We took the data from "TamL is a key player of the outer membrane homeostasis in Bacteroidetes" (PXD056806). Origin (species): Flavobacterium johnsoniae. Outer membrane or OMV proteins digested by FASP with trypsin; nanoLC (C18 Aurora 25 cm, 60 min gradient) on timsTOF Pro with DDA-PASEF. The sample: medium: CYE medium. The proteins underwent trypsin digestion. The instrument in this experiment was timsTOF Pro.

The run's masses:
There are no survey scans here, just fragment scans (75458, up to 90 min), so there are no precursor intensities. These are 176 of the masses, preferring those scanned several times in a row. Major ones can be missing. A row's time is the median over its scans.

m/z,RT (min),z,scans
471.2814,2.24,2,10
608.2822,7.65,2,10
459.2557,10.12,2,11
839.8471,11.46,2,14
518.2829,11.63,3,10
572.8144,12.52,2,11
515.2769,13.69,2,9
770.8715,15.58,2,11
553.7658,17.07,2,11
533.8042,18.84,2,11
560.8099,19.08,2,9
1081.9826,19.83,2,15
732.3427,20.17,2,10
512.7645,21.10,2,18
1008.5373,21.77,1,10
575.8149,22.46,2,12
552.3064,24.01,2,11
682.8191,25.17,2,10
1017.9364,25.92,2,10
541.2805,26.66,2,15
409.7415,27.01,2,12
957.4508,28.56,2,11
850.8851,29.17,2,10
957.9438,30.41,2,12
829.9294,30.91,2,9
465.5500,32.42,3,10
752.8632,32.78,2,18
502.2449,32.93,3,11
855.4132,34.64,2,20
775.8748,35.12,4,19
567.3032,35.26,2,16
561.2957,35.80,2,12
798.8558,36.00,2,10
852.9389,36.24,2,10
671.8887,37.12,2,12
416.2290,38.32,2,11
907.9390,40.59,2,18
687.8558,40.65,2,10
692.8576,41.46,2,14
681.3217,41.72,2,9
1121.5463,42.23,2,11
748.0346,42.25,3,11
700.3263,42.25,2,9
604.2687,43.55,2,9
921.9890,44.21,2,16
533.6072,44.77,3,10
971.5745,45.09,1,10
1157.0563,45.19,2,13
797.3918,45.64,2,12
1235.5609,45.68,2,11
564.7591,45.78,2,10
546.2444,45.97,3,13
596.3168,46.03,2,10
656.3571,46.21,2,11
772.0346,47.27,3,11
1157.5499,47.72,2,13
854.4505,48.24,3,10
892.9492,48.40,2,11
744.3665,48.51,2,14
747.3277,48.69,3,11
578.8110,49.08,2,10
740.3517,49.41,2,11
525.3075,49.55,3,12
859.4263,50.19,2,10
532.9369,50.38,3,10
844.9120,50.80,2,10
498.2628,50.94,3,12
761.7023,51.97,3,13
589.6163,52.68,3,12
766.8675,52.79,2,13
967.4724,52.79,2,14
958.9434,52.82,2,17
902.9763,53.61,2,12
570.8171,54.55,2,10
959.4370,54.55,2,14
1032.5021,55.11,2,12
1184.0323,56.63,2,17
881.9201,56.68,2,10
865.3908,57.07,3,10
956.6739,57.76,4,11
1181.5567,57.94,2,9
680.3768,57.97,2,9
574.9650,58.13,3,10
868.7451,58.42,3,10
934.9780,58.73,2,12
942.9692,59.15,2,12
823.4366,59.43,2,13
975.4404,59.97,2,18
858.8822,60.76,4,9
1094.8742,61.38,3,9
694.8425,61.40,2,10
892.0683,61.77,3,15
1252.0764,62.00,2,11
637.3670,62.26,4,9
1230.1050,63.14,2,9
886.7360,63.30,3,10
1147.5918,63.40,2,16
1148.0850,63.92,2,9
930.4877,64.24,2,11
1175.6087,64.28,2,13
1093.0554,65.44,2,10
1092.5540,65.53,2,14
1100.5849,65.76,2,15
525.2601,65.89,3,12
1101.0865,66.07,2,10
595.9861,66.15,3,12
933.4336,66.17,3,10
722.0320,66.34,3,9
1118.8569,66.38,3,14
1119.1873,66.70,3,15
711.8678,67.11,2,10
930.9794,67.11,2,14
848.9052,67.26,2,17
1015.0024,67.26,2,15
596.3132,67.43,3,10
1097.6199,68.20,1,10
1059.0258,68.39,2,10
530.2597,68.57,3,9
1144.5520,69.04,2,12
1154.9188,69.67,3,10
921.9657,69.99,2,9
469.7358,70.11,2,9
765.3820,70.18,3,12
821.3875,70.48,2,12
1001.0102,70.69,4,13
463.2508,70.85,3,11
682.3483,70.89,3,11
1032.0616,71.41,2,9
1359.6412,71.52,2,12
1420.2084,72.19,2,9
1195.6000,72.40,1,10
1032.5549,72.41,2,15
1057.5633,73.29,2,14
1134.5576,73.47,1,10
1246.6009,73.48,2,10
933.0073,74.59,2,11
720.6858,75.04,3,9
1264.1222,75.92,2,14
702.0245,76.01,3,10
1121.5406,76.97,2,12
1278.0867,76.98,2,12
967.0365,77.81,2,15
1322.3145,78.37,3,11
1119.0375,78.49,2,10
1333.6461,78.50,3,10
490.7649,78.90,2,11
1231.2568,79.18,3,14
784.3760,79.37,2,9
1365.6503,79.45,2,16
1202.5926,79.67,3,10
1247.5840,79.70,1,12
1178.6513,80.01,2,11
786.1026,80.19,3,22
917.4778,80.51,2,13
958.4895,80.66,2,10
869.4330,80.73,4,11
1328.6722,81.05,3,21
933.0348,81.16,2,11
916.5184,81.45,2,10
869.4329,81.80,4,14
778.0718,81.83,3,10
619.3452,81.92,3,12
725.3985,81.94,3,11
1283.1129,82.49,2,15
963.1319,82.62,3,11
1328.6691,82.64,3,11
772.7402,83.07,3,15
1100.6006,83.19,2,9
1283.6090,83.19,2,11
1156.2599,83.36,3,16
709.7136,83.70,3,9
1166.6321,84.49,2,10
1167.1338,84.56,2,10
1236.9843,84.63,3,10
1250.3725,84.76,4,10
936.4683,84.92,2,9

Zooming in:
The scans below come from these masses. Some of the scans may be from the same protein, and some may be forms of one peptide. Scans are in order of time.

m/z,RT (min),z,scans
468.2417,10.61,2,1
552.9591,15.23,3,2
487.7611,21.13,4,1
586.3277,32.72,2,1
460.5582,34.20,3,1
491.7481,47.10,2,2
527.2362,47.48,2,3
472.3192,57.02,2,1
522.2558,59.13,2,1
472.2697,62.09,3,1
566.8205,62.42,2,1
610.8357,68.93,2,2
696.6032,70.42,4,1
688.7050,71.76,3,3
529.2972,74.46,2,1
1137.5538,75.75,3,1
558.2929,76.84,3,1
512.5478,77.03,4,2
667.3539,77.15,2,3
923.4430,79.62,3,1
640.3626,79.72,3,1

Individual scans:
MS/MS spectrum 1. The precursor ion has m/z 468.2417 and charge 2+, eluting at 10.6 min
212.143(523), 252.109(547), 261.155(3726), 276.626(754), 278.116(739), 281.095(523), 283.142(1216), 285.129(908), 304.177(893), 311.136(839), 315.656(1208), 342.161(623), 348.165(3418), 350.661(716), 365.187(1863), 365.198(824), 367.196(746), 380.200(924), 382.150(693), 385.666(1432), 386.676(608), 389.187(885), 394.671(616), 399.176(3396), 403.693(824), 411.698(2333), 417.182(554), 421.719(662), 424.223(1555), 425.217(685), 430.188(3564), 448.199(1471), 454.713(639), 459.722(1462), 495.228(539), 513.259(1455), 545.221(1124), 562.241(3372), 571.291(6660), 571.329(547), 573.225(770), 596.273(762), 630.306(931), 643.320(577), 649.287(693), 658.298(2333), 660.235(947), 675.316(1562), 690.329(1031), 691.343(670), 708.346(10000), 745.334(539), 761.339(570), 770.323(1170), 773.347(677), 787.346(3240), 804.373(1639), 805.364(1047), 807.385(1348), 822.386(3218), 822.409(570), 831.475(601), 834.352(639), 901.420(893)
Matches:
#1 INHFYNK: 0.99
Peaks accounted for: NH internal = 252.109, y2 = 261.155, FY-CO internal = 283.142, FY internal = 311.136, b3-NH3 = 348.165, b3 = 365.198, b6-NH3(2+) = 386.676, NHF internal = 399.176, y6(2+) = 411.698, y3 = 424.223, HFY internal = 448.199, p-NH3(2+) = 459.722, b4-NH3 = 495.228, NHFY internal = 562.241, y4 = 571.291, b5-NH3 = 658.298, b5 = 675.316, y5 = 708.346, y6-NH3 = 805.364, y6 = 822.386

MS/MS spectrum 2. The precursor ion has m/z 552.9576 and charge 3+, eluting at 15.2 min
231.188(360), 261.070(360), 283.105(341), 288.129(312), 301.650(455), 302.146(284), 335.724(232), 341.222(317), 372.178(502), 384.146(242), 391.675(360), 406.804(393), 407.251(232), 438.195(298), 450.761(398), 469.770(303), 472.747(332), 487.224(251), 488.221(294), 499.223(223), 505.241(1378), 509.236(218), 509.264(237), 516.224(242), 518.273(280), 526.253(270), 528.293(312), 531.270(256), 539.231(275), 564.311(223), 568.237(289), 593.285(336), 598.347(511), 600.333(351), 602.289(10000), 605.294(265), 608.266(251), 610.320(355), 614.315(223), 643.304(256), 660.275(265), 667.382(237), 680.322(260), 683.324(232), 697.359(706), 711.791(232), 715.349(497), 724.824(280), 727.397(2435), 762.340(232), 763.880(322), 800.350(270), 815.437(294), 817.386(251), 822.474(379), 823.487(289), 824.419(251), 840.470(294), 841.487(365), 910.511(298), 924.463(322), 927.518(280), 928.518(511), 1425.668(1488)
Matches:
#1 LVQKEEISQPSENR: 0.99
Peaks accounted for: y5(2+) = 301.650, b3 = 341.222, EEI internal = 372.178, y4-H2O = 487.224, y4 = 505.241, b9(2+) = 528.293, b5 = 598.347, y5 = 602.289, b6 = 727.397, y13-NH3(2+) = 763.880, y7-NH3 = 800.350, y7 = 817.386, b7-H2O = 822.474, b7 = 840.470, b8 = 927.518

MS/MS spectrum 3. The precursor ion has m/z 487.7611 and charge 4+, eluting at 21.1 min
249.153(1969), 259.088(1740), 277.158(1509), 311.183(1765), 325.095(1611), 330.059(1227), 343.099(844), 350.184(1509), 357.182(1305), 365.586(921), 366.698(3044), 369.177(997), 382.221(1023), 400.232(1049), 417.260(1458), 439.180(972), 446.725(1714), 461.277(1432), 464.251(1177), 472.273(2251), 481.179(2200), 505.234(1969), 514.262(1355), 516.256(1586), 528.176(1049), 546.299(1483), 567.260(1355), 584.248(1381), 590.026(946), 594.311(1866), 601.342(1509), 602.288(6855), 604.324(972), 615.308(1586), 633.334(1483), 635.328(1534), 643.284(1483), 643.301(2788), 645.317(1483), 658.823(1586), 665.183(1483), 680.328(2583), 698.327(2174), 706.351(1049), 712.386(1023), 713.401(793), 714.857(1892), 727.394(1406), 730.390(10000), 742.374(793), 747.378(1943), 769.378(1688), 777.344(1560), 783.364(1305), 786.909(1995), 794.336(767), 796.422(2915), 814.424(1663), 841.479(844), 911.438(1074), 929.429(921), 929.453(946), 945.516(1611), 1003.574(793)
Matches:
#1 YLVQKEEISQPSENRK: 0.99
Peaks accounted for: b2 = 277.158, y6-NH3(2+) = 357.182, y3-NH3 = 400.232, y3 = 417.260, y4 = 546.299, y10(2+) = 594.311, y5 = 633.334, y11(2+) = 658.823, y6-H2O = 712.386, y6 = 730.390, y13(2+) = 786.909

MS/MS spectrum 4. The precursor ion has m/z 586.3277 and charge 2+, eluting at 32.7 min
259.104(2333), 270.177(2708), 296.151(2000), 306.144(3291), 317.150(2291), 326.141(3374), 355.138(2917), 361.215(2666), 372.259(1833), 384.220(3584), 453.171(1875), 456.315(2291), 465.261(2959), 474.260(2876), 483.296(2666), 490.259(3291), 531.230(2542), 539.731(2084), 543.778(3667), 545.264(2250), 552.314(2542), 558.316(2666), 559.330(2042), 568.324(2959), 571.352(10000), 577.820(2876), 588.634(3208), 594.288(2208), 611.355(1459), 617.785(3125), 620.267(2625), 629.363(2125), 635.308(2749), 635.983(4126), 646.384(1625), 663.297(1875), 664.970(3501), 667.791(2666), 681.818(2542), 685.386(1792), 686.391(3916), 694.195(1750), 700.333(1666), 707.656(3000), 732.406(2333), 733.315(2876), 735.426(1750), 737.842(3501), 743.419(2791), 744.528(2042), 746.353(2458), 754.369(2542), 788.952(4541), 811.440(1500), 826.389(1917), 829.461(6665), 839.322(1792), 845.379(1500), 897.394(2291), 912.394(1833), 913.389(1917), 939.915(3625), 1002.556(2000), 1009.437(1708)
Matches:
#1 IGTASGNPISVR: 0.90
Peaks accounted for: y3 = 361.215, y5 = 571.352, p-NH3(2+) = 577.820, y6 = 685.386, b9 = 811.440, y8 = 829.461

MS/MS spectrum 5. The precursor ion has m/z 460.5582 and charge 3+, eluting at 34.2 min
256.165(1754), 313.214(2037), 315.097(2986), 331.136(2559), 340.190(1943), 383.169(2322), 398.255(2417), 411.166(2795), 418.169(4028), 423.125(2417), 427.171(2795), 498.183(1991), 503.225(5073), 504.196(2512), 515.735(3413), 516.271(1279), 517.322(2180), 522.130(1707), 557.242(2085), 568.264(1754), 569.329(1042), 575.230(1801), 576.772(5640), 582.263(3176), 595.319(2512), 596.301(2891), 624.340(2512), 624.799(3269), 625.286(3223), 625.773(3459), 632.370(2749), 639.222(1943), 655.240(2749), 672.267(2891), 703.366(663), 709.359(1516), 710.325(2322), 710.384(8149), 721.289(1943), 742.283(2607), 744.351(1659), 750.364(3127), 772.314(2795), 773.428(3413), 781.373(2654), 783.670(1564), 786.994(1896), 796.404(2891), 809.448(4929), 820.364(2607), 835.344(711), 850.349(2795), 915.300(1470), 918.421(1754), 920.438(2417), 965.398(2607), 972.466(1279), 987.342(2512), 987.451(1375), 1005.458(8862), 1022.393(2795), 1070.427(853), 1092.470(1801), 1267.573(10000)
Matches:
#1 INFSHADYEGVK: 0.99
Peaks accounted for: y10-NH3(2+) = 568.264, y10(2+) = 576.772, b5-NH3 = 582.263, y5 = 595.319, y11-NH3(2+) = 625.286, y6 = 710.325, y7 = 781.373, y8 = 918.421, y9-H2O = 987.451, y9 = 1005.458

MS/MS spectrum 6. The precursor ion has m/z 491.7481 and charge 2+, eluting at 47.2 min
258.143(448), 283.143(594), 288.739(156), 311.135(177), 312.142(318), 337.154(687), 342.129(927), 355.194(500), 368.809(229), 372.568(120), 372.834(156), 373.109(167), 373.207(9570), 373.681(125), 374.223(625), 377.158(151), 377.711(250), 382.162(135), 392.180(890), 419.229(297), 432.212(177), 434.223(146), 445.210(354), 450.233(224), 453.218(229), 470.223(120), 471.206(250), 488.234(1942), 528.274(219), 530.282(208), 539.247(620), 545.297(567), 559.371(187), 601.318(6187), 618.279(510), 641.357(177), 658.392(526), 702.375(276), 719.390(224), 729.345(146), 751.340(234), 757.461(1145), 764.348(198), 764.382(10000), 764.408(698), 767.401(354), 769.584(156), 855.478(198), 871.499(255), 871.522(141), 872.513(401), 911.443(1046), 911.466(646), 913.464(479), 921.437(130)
Matches:
#1 AFYLDPEK: 0.99
Peaks accounted for: y2-H2O = 258.143, DPE internal = 342.129, y3-H2O = 355.194, y3 = 373.207, YLD internal = 392.180, y4-H2O = 470.223, y4-NH3 = 471.206, y4 = 488.234, FYLD internal = 539.247, y5 = 601.318, y6 = 764.382, y7 = 911.443

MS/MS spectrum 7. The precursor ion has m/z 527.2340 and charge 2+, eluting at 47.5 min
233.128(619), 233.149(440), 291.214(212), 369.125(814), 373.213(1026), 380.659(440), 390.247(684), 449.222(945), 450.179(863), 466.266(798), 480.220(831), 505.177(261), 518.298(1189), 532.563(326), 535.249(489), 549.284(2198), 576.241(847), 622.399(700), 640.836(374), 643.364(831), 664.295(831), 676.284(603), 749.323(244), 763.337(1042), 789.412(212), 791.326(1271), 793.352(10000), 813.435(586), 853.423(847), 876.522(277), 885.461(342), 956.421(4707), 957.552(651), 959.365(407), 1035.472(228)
Matches:
#1 PYEDC(+57.02)TIR: 0.95
Peaks accounted for: a2 = 233.128, y4 = 549.284, y5 = 664.295, y6 = 793.352, y7 = 956.421

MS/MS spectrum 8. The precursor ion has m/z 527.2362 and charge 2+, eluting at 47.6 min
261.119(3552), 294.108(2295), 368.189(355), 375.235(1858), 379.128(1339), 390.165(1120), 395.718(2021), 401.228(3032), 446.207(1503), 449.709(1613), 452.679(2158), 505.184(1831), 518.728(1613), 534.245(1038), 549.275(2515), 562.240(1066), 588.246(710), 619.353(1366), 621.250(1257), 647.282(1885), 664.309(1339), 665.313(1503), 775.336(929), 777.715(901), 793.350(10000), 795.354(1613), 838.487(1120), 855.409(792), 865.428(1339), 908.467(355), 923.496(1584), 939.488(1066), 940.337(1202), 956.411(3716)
Same precursor as scan 7 and at about the same time. Recurring here: that scan's y4, y5, y6 and y7.
Matches:
#1 PYEDC(+57.02)TIR: 0.98
Peaks accounted for: b2 = 261.119, b3 = 390.165, b4 = 505.184, p-NH3(2+) = 518.728, y4 = 549.275, y5-NH3 = 647.282, y5 = 664.309, y6-H2O = 775.336, y6 = 793.350, y7 = 956.411

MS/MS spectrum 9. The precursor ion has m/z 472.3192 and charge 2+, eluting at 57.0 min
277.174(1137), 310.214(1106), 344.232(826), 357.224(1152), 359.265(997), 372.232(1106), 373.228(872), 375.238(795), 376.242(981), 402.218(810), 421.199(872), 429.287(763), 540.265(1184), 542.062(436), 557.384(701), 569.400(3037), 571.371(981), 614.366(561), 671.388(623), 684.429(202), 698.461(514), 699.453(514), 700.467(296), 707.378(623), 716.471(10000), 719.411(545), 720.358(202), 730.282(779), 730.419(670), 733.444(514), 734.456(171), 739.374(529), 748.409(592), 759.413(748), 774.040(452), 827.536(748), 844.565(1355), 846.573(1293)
Matches:
#1 VKFPIVIK: 0.99
Peaks accounted for: PIV internal = 310.214, b3-H2O = 357.224, y3 = 359.265, b3 = 375.238, y5 = 569.400, y6 = 716.471, y7-NH3 = 827.536, y7 = 844.565

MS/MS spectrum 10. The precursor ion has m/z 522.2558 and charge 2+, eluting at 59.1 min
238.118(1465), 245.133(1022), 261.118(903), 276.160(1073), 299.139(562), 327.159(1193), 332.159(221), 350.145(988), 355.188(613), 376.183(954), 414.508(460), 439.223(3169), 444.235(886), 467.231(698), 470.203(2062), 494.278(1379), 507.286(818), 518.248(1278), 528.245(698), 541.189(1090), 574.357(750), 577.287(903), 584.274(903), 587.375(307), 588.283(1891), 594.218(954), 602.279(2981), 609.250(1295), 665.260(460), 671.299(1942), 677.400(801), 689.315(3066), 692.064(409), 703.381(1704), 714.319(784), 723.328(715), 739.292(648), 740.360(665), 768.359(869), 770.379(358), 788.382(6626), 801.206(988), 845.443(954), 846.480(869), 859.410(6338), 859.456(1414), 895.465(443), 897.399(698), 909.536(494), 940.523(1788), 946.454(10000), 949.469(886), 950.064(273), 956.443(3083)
Matches:
#1 PSAVSYYEK: 0.99
Peaks accounted for: b3-H2O = 238.118, y2 = 276.160, y3 = 439.223, y4-H2O = 584.274, y4 = 602.279, y5-H2O = 671.299, y5 = 689.315, a7 = 740.360, b7 = 768.359, y6-H2O = 770.379, y6 = 788.382, y7 = 859.410, b8 = 897.399, y8 = 946.454

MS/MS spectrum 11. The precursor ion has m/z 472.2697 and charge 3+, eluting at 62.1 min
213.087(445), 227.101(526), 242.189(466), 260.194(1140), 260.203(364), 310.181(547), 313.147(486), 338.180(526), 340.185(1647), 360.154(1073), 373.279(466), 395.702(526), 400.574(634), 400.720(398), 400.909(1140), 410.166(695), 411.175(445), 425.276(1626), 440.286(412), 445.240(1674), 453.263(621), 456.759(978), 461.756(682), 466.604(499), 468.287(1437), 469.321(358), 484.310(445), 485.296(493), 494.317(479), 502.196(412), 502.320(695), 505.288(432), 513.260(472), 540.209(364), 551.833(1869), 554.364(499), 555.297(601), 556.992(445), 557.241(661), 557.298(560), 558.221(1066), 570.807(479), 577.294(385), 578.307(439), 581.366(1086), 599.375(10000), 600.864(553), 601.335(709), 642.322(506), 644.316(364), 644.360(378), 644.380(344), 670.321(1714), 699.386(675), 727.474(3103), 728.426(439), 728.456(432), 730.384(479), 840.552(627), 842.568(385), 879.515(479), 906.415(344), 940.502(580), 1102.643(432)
Matches:
#1 QSPDFLKPELLK: 0.99
Peaks accounted for: PD internal = 213.087, PE internal = 227.101, y2 = 260.194, b3 = 313.147, PEL internal = 340.185, PDF internal = 360.154, y3 = 373.279, b4-H2O = 410.166, y4-H2O = 484.310, y4-NH3 = 485.296, y8(2+) = 494.317, y4 = 502.320, b9-NH3(2+) = 513.260, y9(2+) = 551.833, b5-H2O = 557.241, b5-NH3 = 558.221, b10(2+) = 578.307, y5-H2O = 581.366, y5 = 599.375, PDFLK internal = 601.335, b6-H2O = 670.321, y6 = 727.474, y7 = 840.552, y9 = 1102.643

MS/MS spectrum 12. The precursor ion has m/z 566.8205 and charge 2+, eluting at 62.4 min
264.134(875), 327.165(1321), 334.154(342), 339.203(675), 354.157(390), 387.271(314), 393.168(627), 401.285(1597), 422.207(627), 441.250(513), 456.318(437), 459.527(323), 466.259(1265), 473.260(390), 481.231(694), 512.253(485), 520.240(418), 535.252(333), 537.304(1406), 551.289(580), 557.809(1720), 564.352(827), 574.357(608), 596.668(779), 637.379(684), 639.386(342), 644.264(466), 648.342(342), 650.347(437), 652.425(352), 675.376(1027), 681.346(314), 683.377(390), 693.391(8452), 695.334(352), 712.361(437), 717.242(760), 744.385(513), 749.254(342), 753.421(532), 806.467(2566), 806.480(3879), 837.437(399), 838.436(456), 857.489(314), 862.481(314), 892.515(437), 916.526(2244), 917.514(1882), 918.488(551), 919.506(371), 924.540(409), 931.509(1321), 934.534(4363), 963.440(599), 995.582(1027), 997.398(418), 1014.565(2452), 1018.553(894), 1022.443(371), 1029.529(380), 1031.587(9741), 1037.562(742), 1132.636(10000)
Matches:
#1 TPQIEYLIR: 0.99
Peaks accounted for: b3 = 327.165, PQI internal = 339.203, y3 = 401.285, b5-H2O = 551.289, p-H2O(2+) = 557.809, y4 = 564.352, y5-H2O = 675.376, y5 = 693.391, y6 = 806.480, y7-H2O = 916.526, y7-NH3 = 917.514, y7 = 934.534, y8-NH3 = 1014.565, y8 = 1031.587, p = 1132.636

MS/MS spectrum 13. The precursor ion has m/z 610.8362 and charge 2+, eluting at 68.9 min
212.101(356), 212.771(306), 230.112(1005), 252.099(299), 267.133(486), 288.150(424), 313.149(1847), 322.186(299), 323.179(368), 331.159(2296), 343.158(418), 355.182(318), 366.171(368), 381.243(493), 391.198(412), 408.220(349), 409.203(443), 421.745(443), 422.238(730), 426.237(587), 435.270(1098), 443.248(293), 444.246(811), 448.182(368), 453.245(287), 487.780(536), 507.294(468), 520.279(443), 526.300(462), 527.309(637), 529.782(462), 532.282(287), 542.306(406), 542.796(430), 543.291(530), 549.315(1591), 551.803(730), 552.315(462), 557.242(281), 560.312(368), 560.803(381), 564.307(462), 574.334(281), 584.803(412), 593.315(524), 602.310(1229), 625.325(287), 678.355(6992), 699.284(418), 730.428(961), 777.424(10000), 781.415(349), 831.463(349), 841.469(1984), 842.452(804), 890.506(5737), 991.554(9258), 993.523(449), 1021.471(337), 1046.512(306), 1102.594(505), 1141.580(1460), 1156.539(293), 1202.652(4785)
Matches:
#1 TQTIVENLFR: 0.99
Peaks accounted for: b2-H2O = 212.101, b2 = 230.112, b3-H2O = 313.149, y2 = 322.186, b3 = 331.159, VEN internal = 343.158, b4-H2O = 426.237, y3 = 435.270, TIVE internal = 443.248, b4 = 444.246, y4-NH3 = 532.282, y4 = 549.315, y9-NH3(2+) = 551.803, y9(2+) = 560.312, y5 = 678.355, y6 = 777.424, y7 = 890.506, y8 = 991.554, y9-NH3 = 1102.594

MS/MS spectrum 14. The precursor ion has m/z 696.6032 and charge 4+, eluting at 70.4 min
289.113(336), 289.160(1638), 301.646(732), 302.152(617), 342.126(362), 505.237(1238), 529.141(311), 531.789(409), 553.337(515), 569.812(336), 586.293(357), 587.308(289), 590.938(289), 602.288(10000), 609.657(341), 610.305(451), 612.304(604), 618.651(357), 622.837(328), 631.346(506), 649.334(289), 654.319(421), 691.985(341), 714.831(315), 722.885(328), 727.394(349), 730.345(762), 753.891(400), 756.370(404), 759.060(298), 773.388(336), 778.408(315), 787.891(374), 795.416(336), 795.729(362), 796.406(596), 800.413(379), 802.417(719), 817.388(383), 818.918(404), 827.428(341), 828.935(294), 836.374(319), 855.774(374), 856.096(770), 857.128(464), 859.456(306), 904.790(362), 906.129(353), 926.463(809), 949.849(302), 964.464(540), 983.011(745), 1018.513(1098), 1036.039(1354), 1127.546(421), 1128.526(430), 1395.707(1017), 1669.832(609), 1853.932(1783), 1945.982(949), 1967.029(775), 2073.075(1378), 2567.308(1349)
Relative to scan 2, this peptide measures about 1126.53 Da heavier. The peaks in common include that scan's y4, y5, y5(2+) and y7. Shifted by that mass: that scan's b6 to 1853.932 (b15 here), b7 to 1967.029 (b16 here).
Matches:
#1 AFYLDPEKYLVQKEEISQPSENR: 0.99
Peaks accounted for: y2 = 289.160, y5(2+) = 301.646, y4 = 505.237, y5 = 602.288, b10-NH3(2+) = 612.304, b15(3+) = 618.651, PEKYL internal = 631.346, y6 = 730.345, y7 = 817.388, y14(2+) = 828.935, b7 = 836.374, y21(3+) = 855.774, y22(3+) = 904.790, b8 = 964.464, b17-H2O(2+) = 1018.513, b9 = 1127.546, b15 = 1853.932, b16 = 1967.029

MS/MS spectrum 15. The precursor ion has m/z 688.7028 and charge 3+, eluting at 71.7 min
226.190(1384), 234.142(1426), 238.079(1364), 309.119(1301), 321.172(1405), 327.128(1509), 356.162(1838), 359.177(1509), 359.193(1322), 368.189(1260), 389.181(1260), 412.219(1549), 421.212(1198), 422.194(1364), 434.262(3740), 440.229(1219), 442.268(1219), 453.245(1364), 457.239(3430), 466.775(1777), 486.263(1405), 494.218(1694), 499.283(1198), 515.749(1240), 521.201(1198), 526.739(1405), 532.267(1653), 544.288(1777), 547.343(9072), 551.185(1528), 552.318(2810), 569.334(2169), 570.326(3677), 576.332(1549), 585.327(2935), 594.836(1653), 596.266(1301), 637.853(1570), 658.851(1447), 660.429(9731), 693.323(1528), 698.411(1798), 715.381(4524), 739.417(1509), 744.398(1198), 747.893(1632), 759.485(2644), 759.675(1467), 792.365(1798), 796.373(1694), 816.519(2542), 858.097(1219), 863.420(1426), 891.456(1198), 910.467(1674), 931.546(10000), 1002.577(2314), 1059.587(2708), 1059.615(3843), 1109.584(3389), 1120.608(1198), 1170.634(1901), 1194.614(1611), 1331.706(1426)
Matches: none found
Seems to contain ions of: GAAASVLYGSQGANGVILLSSK (3+), giving y4 = 434.262, b6 = 457.239, y5 = 547.343, b7 = 570.326, y6 = 660.429, y8 = 816.519

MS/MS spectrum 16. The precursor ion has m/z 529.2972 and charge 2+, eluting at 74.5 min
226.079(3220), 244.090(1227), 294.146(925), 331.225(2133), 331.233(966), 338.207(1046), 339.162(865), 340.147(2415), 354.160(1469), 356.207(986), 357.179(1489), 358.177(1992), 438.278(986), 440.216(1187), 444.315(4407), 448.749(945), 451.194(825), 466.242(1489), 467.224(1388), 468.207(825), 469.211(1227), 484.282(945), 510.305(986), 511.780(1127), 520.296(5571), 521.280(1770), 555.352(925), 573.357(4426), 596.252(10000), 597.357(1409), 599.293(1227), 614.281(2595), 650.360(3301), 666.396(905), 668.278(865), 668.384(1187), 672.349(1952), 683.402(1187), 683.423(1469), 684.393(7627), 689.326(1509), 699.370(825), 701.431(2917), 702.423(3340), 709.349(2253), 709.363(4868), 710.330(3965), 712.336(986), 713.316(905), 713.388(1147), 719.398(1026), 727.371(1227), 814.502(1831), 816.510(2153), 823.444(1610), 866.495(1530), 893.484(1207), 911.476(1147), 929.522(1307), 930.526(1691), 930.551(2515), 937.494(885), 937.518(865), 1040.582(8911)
Matches:
#1 QDLQELIAK: 0.99
Peaks accounted for: b2-H2O = 226.079, b2 = 244.090, y3 = 331.233, b3-H2O = 339.162, b3-NH3 = 340.147, b3 = 357.179, y4 = 444.315, b4-H2O = 467.224, b4-NH3 = 468.207, p-H2O(2+) = 520.296, y5-H2O = 555.352, y5 = 573.357, b5 = 614.281, y6-H2O = 683.402, y6-NH3 = 684.393, a6 = 699.370, y6 = 701.431, b6-H2O = 709.349, b6-NH3 = 710.330, b6 = 727.371, y7 = 814.502, b8-H2O = 893.484, b8 = 911.476, y8 = 929.522

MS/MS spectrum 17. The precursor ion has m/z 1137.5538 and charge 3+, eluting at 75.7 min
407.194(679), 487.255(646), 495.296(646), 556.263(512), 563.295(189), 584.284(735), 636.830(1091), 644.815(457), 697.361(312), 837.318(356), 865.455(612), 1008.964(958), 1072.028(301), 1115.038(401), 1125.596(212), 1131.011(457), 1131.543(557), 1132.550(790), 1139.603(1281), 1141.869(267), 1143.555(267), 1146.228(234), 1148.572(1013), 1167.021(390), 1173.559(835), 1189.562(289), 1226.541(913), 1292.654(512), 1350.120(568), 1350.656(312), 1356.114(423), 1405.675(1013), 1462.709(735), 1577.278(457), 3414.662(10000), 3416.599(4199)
Matches:
#1 GTTNINLNYNNISFNEELSFPYSVPSGYKK: 0.60
Peaks accounted for: b5 = 487.255, y4 = 495.296, y10(2+) = 563.295, y11(2+) = 636.830, b7-NH3 = 697.361, y10 = 1125.596, p-H2O(3+) = 1131.543, y24(2+) = 1405.675, y25(2+) = 1462.709

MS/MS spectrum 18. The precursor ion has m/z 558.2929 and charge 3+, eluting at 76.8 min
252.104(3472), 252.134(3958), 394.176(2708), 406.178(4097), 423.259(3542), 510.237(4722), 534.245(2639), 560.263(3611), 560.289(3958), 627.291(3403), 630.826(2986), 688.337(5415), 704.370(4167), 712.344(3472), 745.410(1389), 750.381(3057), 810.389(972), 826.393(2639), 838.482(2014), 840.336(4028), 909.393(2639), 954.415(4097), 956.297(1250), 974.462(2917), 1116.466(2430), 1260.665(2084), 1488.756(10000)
Matches:
#1 AIIDYFNHYLYLK: 0.90
Peaks accounted for: y3 = 423.259, b9-H2O(2+) = 560.263, y9(2+) = 630.826, y10(2+) = 688.337, b8 = 974.462, y9 = 1260.665, y11 = 1488.756

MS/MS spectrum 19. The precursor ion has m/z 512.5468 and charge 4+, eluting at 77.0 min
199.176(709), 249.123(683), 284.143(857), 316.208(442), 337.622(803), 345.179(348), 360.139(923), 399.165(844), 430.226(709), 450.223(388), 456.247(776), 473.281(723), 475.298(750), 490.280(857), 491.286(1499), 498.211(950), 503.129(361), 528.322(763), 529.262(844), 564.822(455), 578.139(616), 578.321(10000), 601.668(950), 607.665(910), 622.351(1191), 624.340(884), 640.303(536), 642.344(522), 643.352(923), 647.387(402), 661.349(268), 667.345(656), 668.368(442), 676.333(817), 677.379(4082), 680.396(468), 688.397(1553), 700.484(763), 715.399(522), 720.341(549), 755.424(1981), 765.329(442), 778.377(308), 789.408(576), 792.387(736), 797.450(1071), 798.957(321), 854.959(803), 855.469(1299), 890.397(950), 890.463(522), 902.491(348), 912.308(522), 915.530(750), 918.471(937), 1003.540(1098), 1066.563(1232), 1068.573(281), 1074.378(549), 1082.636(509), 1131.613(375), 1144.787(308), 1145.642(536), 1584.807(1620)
Matches:
#1 ILLDDGKLIFEIVSTDKK: 0.90
Peaks accounted for: a2 = 199.176, y4-H2O = 473.281, y4 = 491.286, b10(2+) = 564.822, y5 = 578.321, y16(3+) = 607.665, y6 = 677.379, b7 = 755.424, y8-NH3 = 902.491, y9 = 1066.563

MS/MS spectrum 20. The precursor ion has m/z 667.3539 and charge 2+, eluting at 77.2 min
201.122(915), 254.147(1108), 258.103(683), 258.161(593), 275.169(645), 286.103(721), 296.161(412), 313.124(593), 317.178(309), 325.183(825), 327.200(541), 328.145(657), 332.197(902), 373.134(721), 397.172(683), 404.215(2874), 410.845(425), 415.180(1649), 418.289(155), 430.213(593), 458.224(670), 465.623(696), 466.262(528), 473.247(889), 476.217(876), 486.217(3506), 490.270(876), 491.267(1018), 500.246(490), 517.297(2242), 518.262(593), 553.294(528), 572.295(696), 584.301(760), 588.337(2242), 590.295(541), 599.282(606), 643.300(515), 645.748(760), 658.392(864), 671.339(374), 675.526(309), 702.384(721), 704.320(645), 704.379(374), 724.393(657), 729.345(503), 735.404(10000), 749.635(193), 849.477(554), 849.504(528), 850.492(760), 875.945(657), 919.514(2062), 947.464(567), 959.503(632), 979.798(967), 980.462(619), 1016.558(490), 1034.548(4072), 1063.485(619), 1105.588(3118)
Matches:
#1 DIADAIFAIEQK: 0.99
Peaks accounted for: a2 = 201.122, y2 = 275.169, AIF internal = 332.197, b4-H2O = 397.172, y3 = 404.215, b4 = 415.180, a5 = 458.224, b5 = 486.217, y4 = 517.297, y10(2+) = 553.294, y5 = 588.337, y6 = 735.404, y8 = 919.514, y9 = 1034.548, y10 = 1105.588

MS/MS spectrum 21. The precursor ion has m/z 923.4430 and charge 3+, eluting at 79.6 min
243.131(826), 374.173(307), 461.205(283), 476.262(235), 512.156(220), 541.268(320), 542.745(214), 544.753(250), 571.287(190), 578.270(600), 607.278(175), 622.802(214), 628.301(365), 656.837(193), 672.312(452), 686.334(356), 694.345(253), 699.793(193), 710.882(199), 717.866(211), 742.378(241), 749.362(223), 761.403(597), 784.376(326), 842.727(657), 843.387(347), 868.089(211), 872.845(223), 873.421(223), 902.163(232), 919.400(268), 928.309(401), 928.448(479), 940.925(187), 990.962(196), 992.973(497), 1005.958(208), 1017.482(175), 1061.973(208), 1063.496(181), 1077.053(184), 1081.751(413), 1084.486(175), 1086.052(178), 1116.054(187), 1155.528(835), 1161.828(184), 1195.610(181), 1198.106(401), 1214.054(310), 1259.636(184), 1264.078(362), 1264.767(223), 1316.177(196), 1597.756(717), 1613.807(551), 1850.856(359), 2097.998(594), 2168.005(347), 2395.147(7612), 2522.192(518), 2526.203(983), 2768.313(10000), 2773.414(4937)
Matches:
#1 IEMPEALENMDKIVAYC(+57.02)DGLMVAR: 0.90
Peaks accounted for: b2 = 243.131, b3 = 374.173, y4 = 476.262, y9(2+) = 542.745, y10(2+) = 578.270, b13-NH3(2+) = 749.362, y7 = 761.403, b7 = 784.376, y22(3+) = 842.727, y16(2+) = 928.448, y17(2+) = 992.973, b18(2+) = 1061.973, y9 = 1084.486, y10 = 1155.528, b14 = 1613.807, y18 = 2097.998, y21 = 2395.147, y22 = 2526.203, p = 2768.313

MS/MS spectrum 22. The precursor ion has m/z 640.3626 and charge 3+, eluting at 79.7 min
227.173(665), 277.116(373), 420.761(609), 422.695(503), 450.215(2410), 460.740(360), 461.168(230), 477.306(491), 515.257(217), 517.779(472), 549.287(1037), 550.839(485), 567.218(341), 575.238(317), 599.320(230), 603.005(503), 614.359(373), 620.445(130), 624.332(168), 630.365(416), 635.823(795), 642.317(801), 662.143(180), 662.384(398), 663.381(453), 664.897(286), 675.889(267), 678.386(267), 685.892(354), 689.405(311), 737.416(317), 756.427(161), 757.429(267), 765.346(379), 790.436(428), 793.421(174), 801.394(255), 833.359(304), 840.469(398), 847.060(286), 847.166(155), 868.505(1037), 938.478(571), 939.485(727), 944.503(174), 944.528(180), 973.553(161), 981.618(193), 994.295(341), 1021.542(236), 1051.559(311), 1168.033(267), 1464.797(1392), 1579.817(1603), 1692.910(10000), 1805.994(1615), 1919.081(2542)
Matches:
#1 ILLDDGKLIFEIVSTDK: 0.99
Peaks accounted for: b2 = 227.173, FE internal = 277.116, y4 = 450.215, y8-H2O(2+) = 460.740, y9-NH3(2+) = 517.779, y5 = 549.287, y6 = 662.384, b12(2+) = 685.892, b7-H2O = 737.416, b8 = 868.505, y8 = 938.478, y9 = 1051.559, y13 = 1464.797, y14 = 1579.817, y15 = 1692.910, y16 = 1805.994

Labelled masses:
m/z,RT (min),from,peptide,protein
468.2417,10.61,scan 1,INHFYNK,"CubicO group peptidase, beta-lactamase class C family (A0A1M5J2I6)"
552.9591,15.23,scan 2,LVQKEEISQPSENR,Hypothetical lipoprotein (A5FL25)
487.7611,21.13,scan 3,YLVQKEEISQPSENRK,Hypothetical lipoprotein (A5FL25)
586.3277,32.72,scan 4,IGTASGNPISVR,DinB superfamily protein (A0A1M5UYQ5)
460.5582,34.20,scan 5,INFSHADYEGVK,Pyruvate kinase (A0A1M5HC92)
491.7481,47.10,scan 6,AFYLDPEK,Hypothetical lipoprotein (A5FL25)
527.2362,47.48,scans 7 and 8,PYEDC(+57.02)TIR,"CubicO group peptidase, beta-lactamase class C family (A0A1M5J2I6)"
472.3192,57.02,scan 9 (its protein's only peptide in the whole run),VKFPIVIK,DUF4348 domain-containing protein (A0A1M5SLU8) (rests on one peptide)
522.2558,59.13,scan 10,PSAVSYYEK,Hypothetical lipoprotein (A5FL25)
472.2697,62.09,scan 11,QSPDFLKPELLK,"CubicO group peptidase, beta-lactamase class C family (A0A1M5J2I6)"
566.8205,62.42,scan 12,TPQIEYLIR,lpxK
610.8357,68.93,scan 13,TQTIVENLFR,Hypothetical lipoprotein (A5FL25)
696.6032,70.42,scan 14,AFYLDPEKYLVQKEEISQPSENR,Hypothetical lipoprotein (A5FL25)
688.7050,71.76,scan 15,unknown,-
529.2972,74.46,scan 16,QDLQELIAK,Pyruvate kinase (A0A1M5HC92)
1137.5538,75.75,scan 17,GTTNINLNYNNISFNEELSFPYSVPSGYKK (uncertain),"Hypothetical lipoprotein (A5FL25), if the peptide is right"
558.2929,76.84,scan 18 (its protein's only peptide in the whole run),AIIDYFNHYLYLK,Aspartyl protease (A0A1M5H383) (rests on one peptide)
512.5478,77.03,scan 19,ILLDDGKLIFEIVSTDKK,Pyruvate kinase (A0A1M5HC92)
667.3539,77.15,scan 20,DIADAIFAIEQK,Pyruvate kinase (A0A1M5HC92)
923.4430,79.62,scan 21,IEMPEALENMDKIVAYC(+57.02)DGLMVAR,Pyruvate kinase (A0A1M5HC92)
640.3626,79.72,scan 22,ILLDDGKLIFEIVSTDK,Pyruvate kinase (A0A1M5HC92)

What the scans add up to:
- Scans 1, 7, 8 and 11: 3 peptides of CubicO group peptidase, beta-lactamase class C family (SAMN05444388_102346, A0A1M5J2I6). These scans cover residues 64-70, 149-156 and 300-311 of its 398 residues.
- Scans 2, 3, 6, 10, 13 and 14: 6 peptides of Hypothetical lipoprotein (Fjoh_1066, A5FL25). These scans cover residues 101-109, 153-162 and 174-197 of its 259 residues. Scan 17 may belong here too.
- Scans 5, 16, 19, 20, 21 and 22: 6 peptides of Pyruvate kinase (SAMN05444388_101800, A0A1M5HC92). These scans cover residues 36-47, 124-141, 176-187, 203-211 and 223-246 of its 477 residues.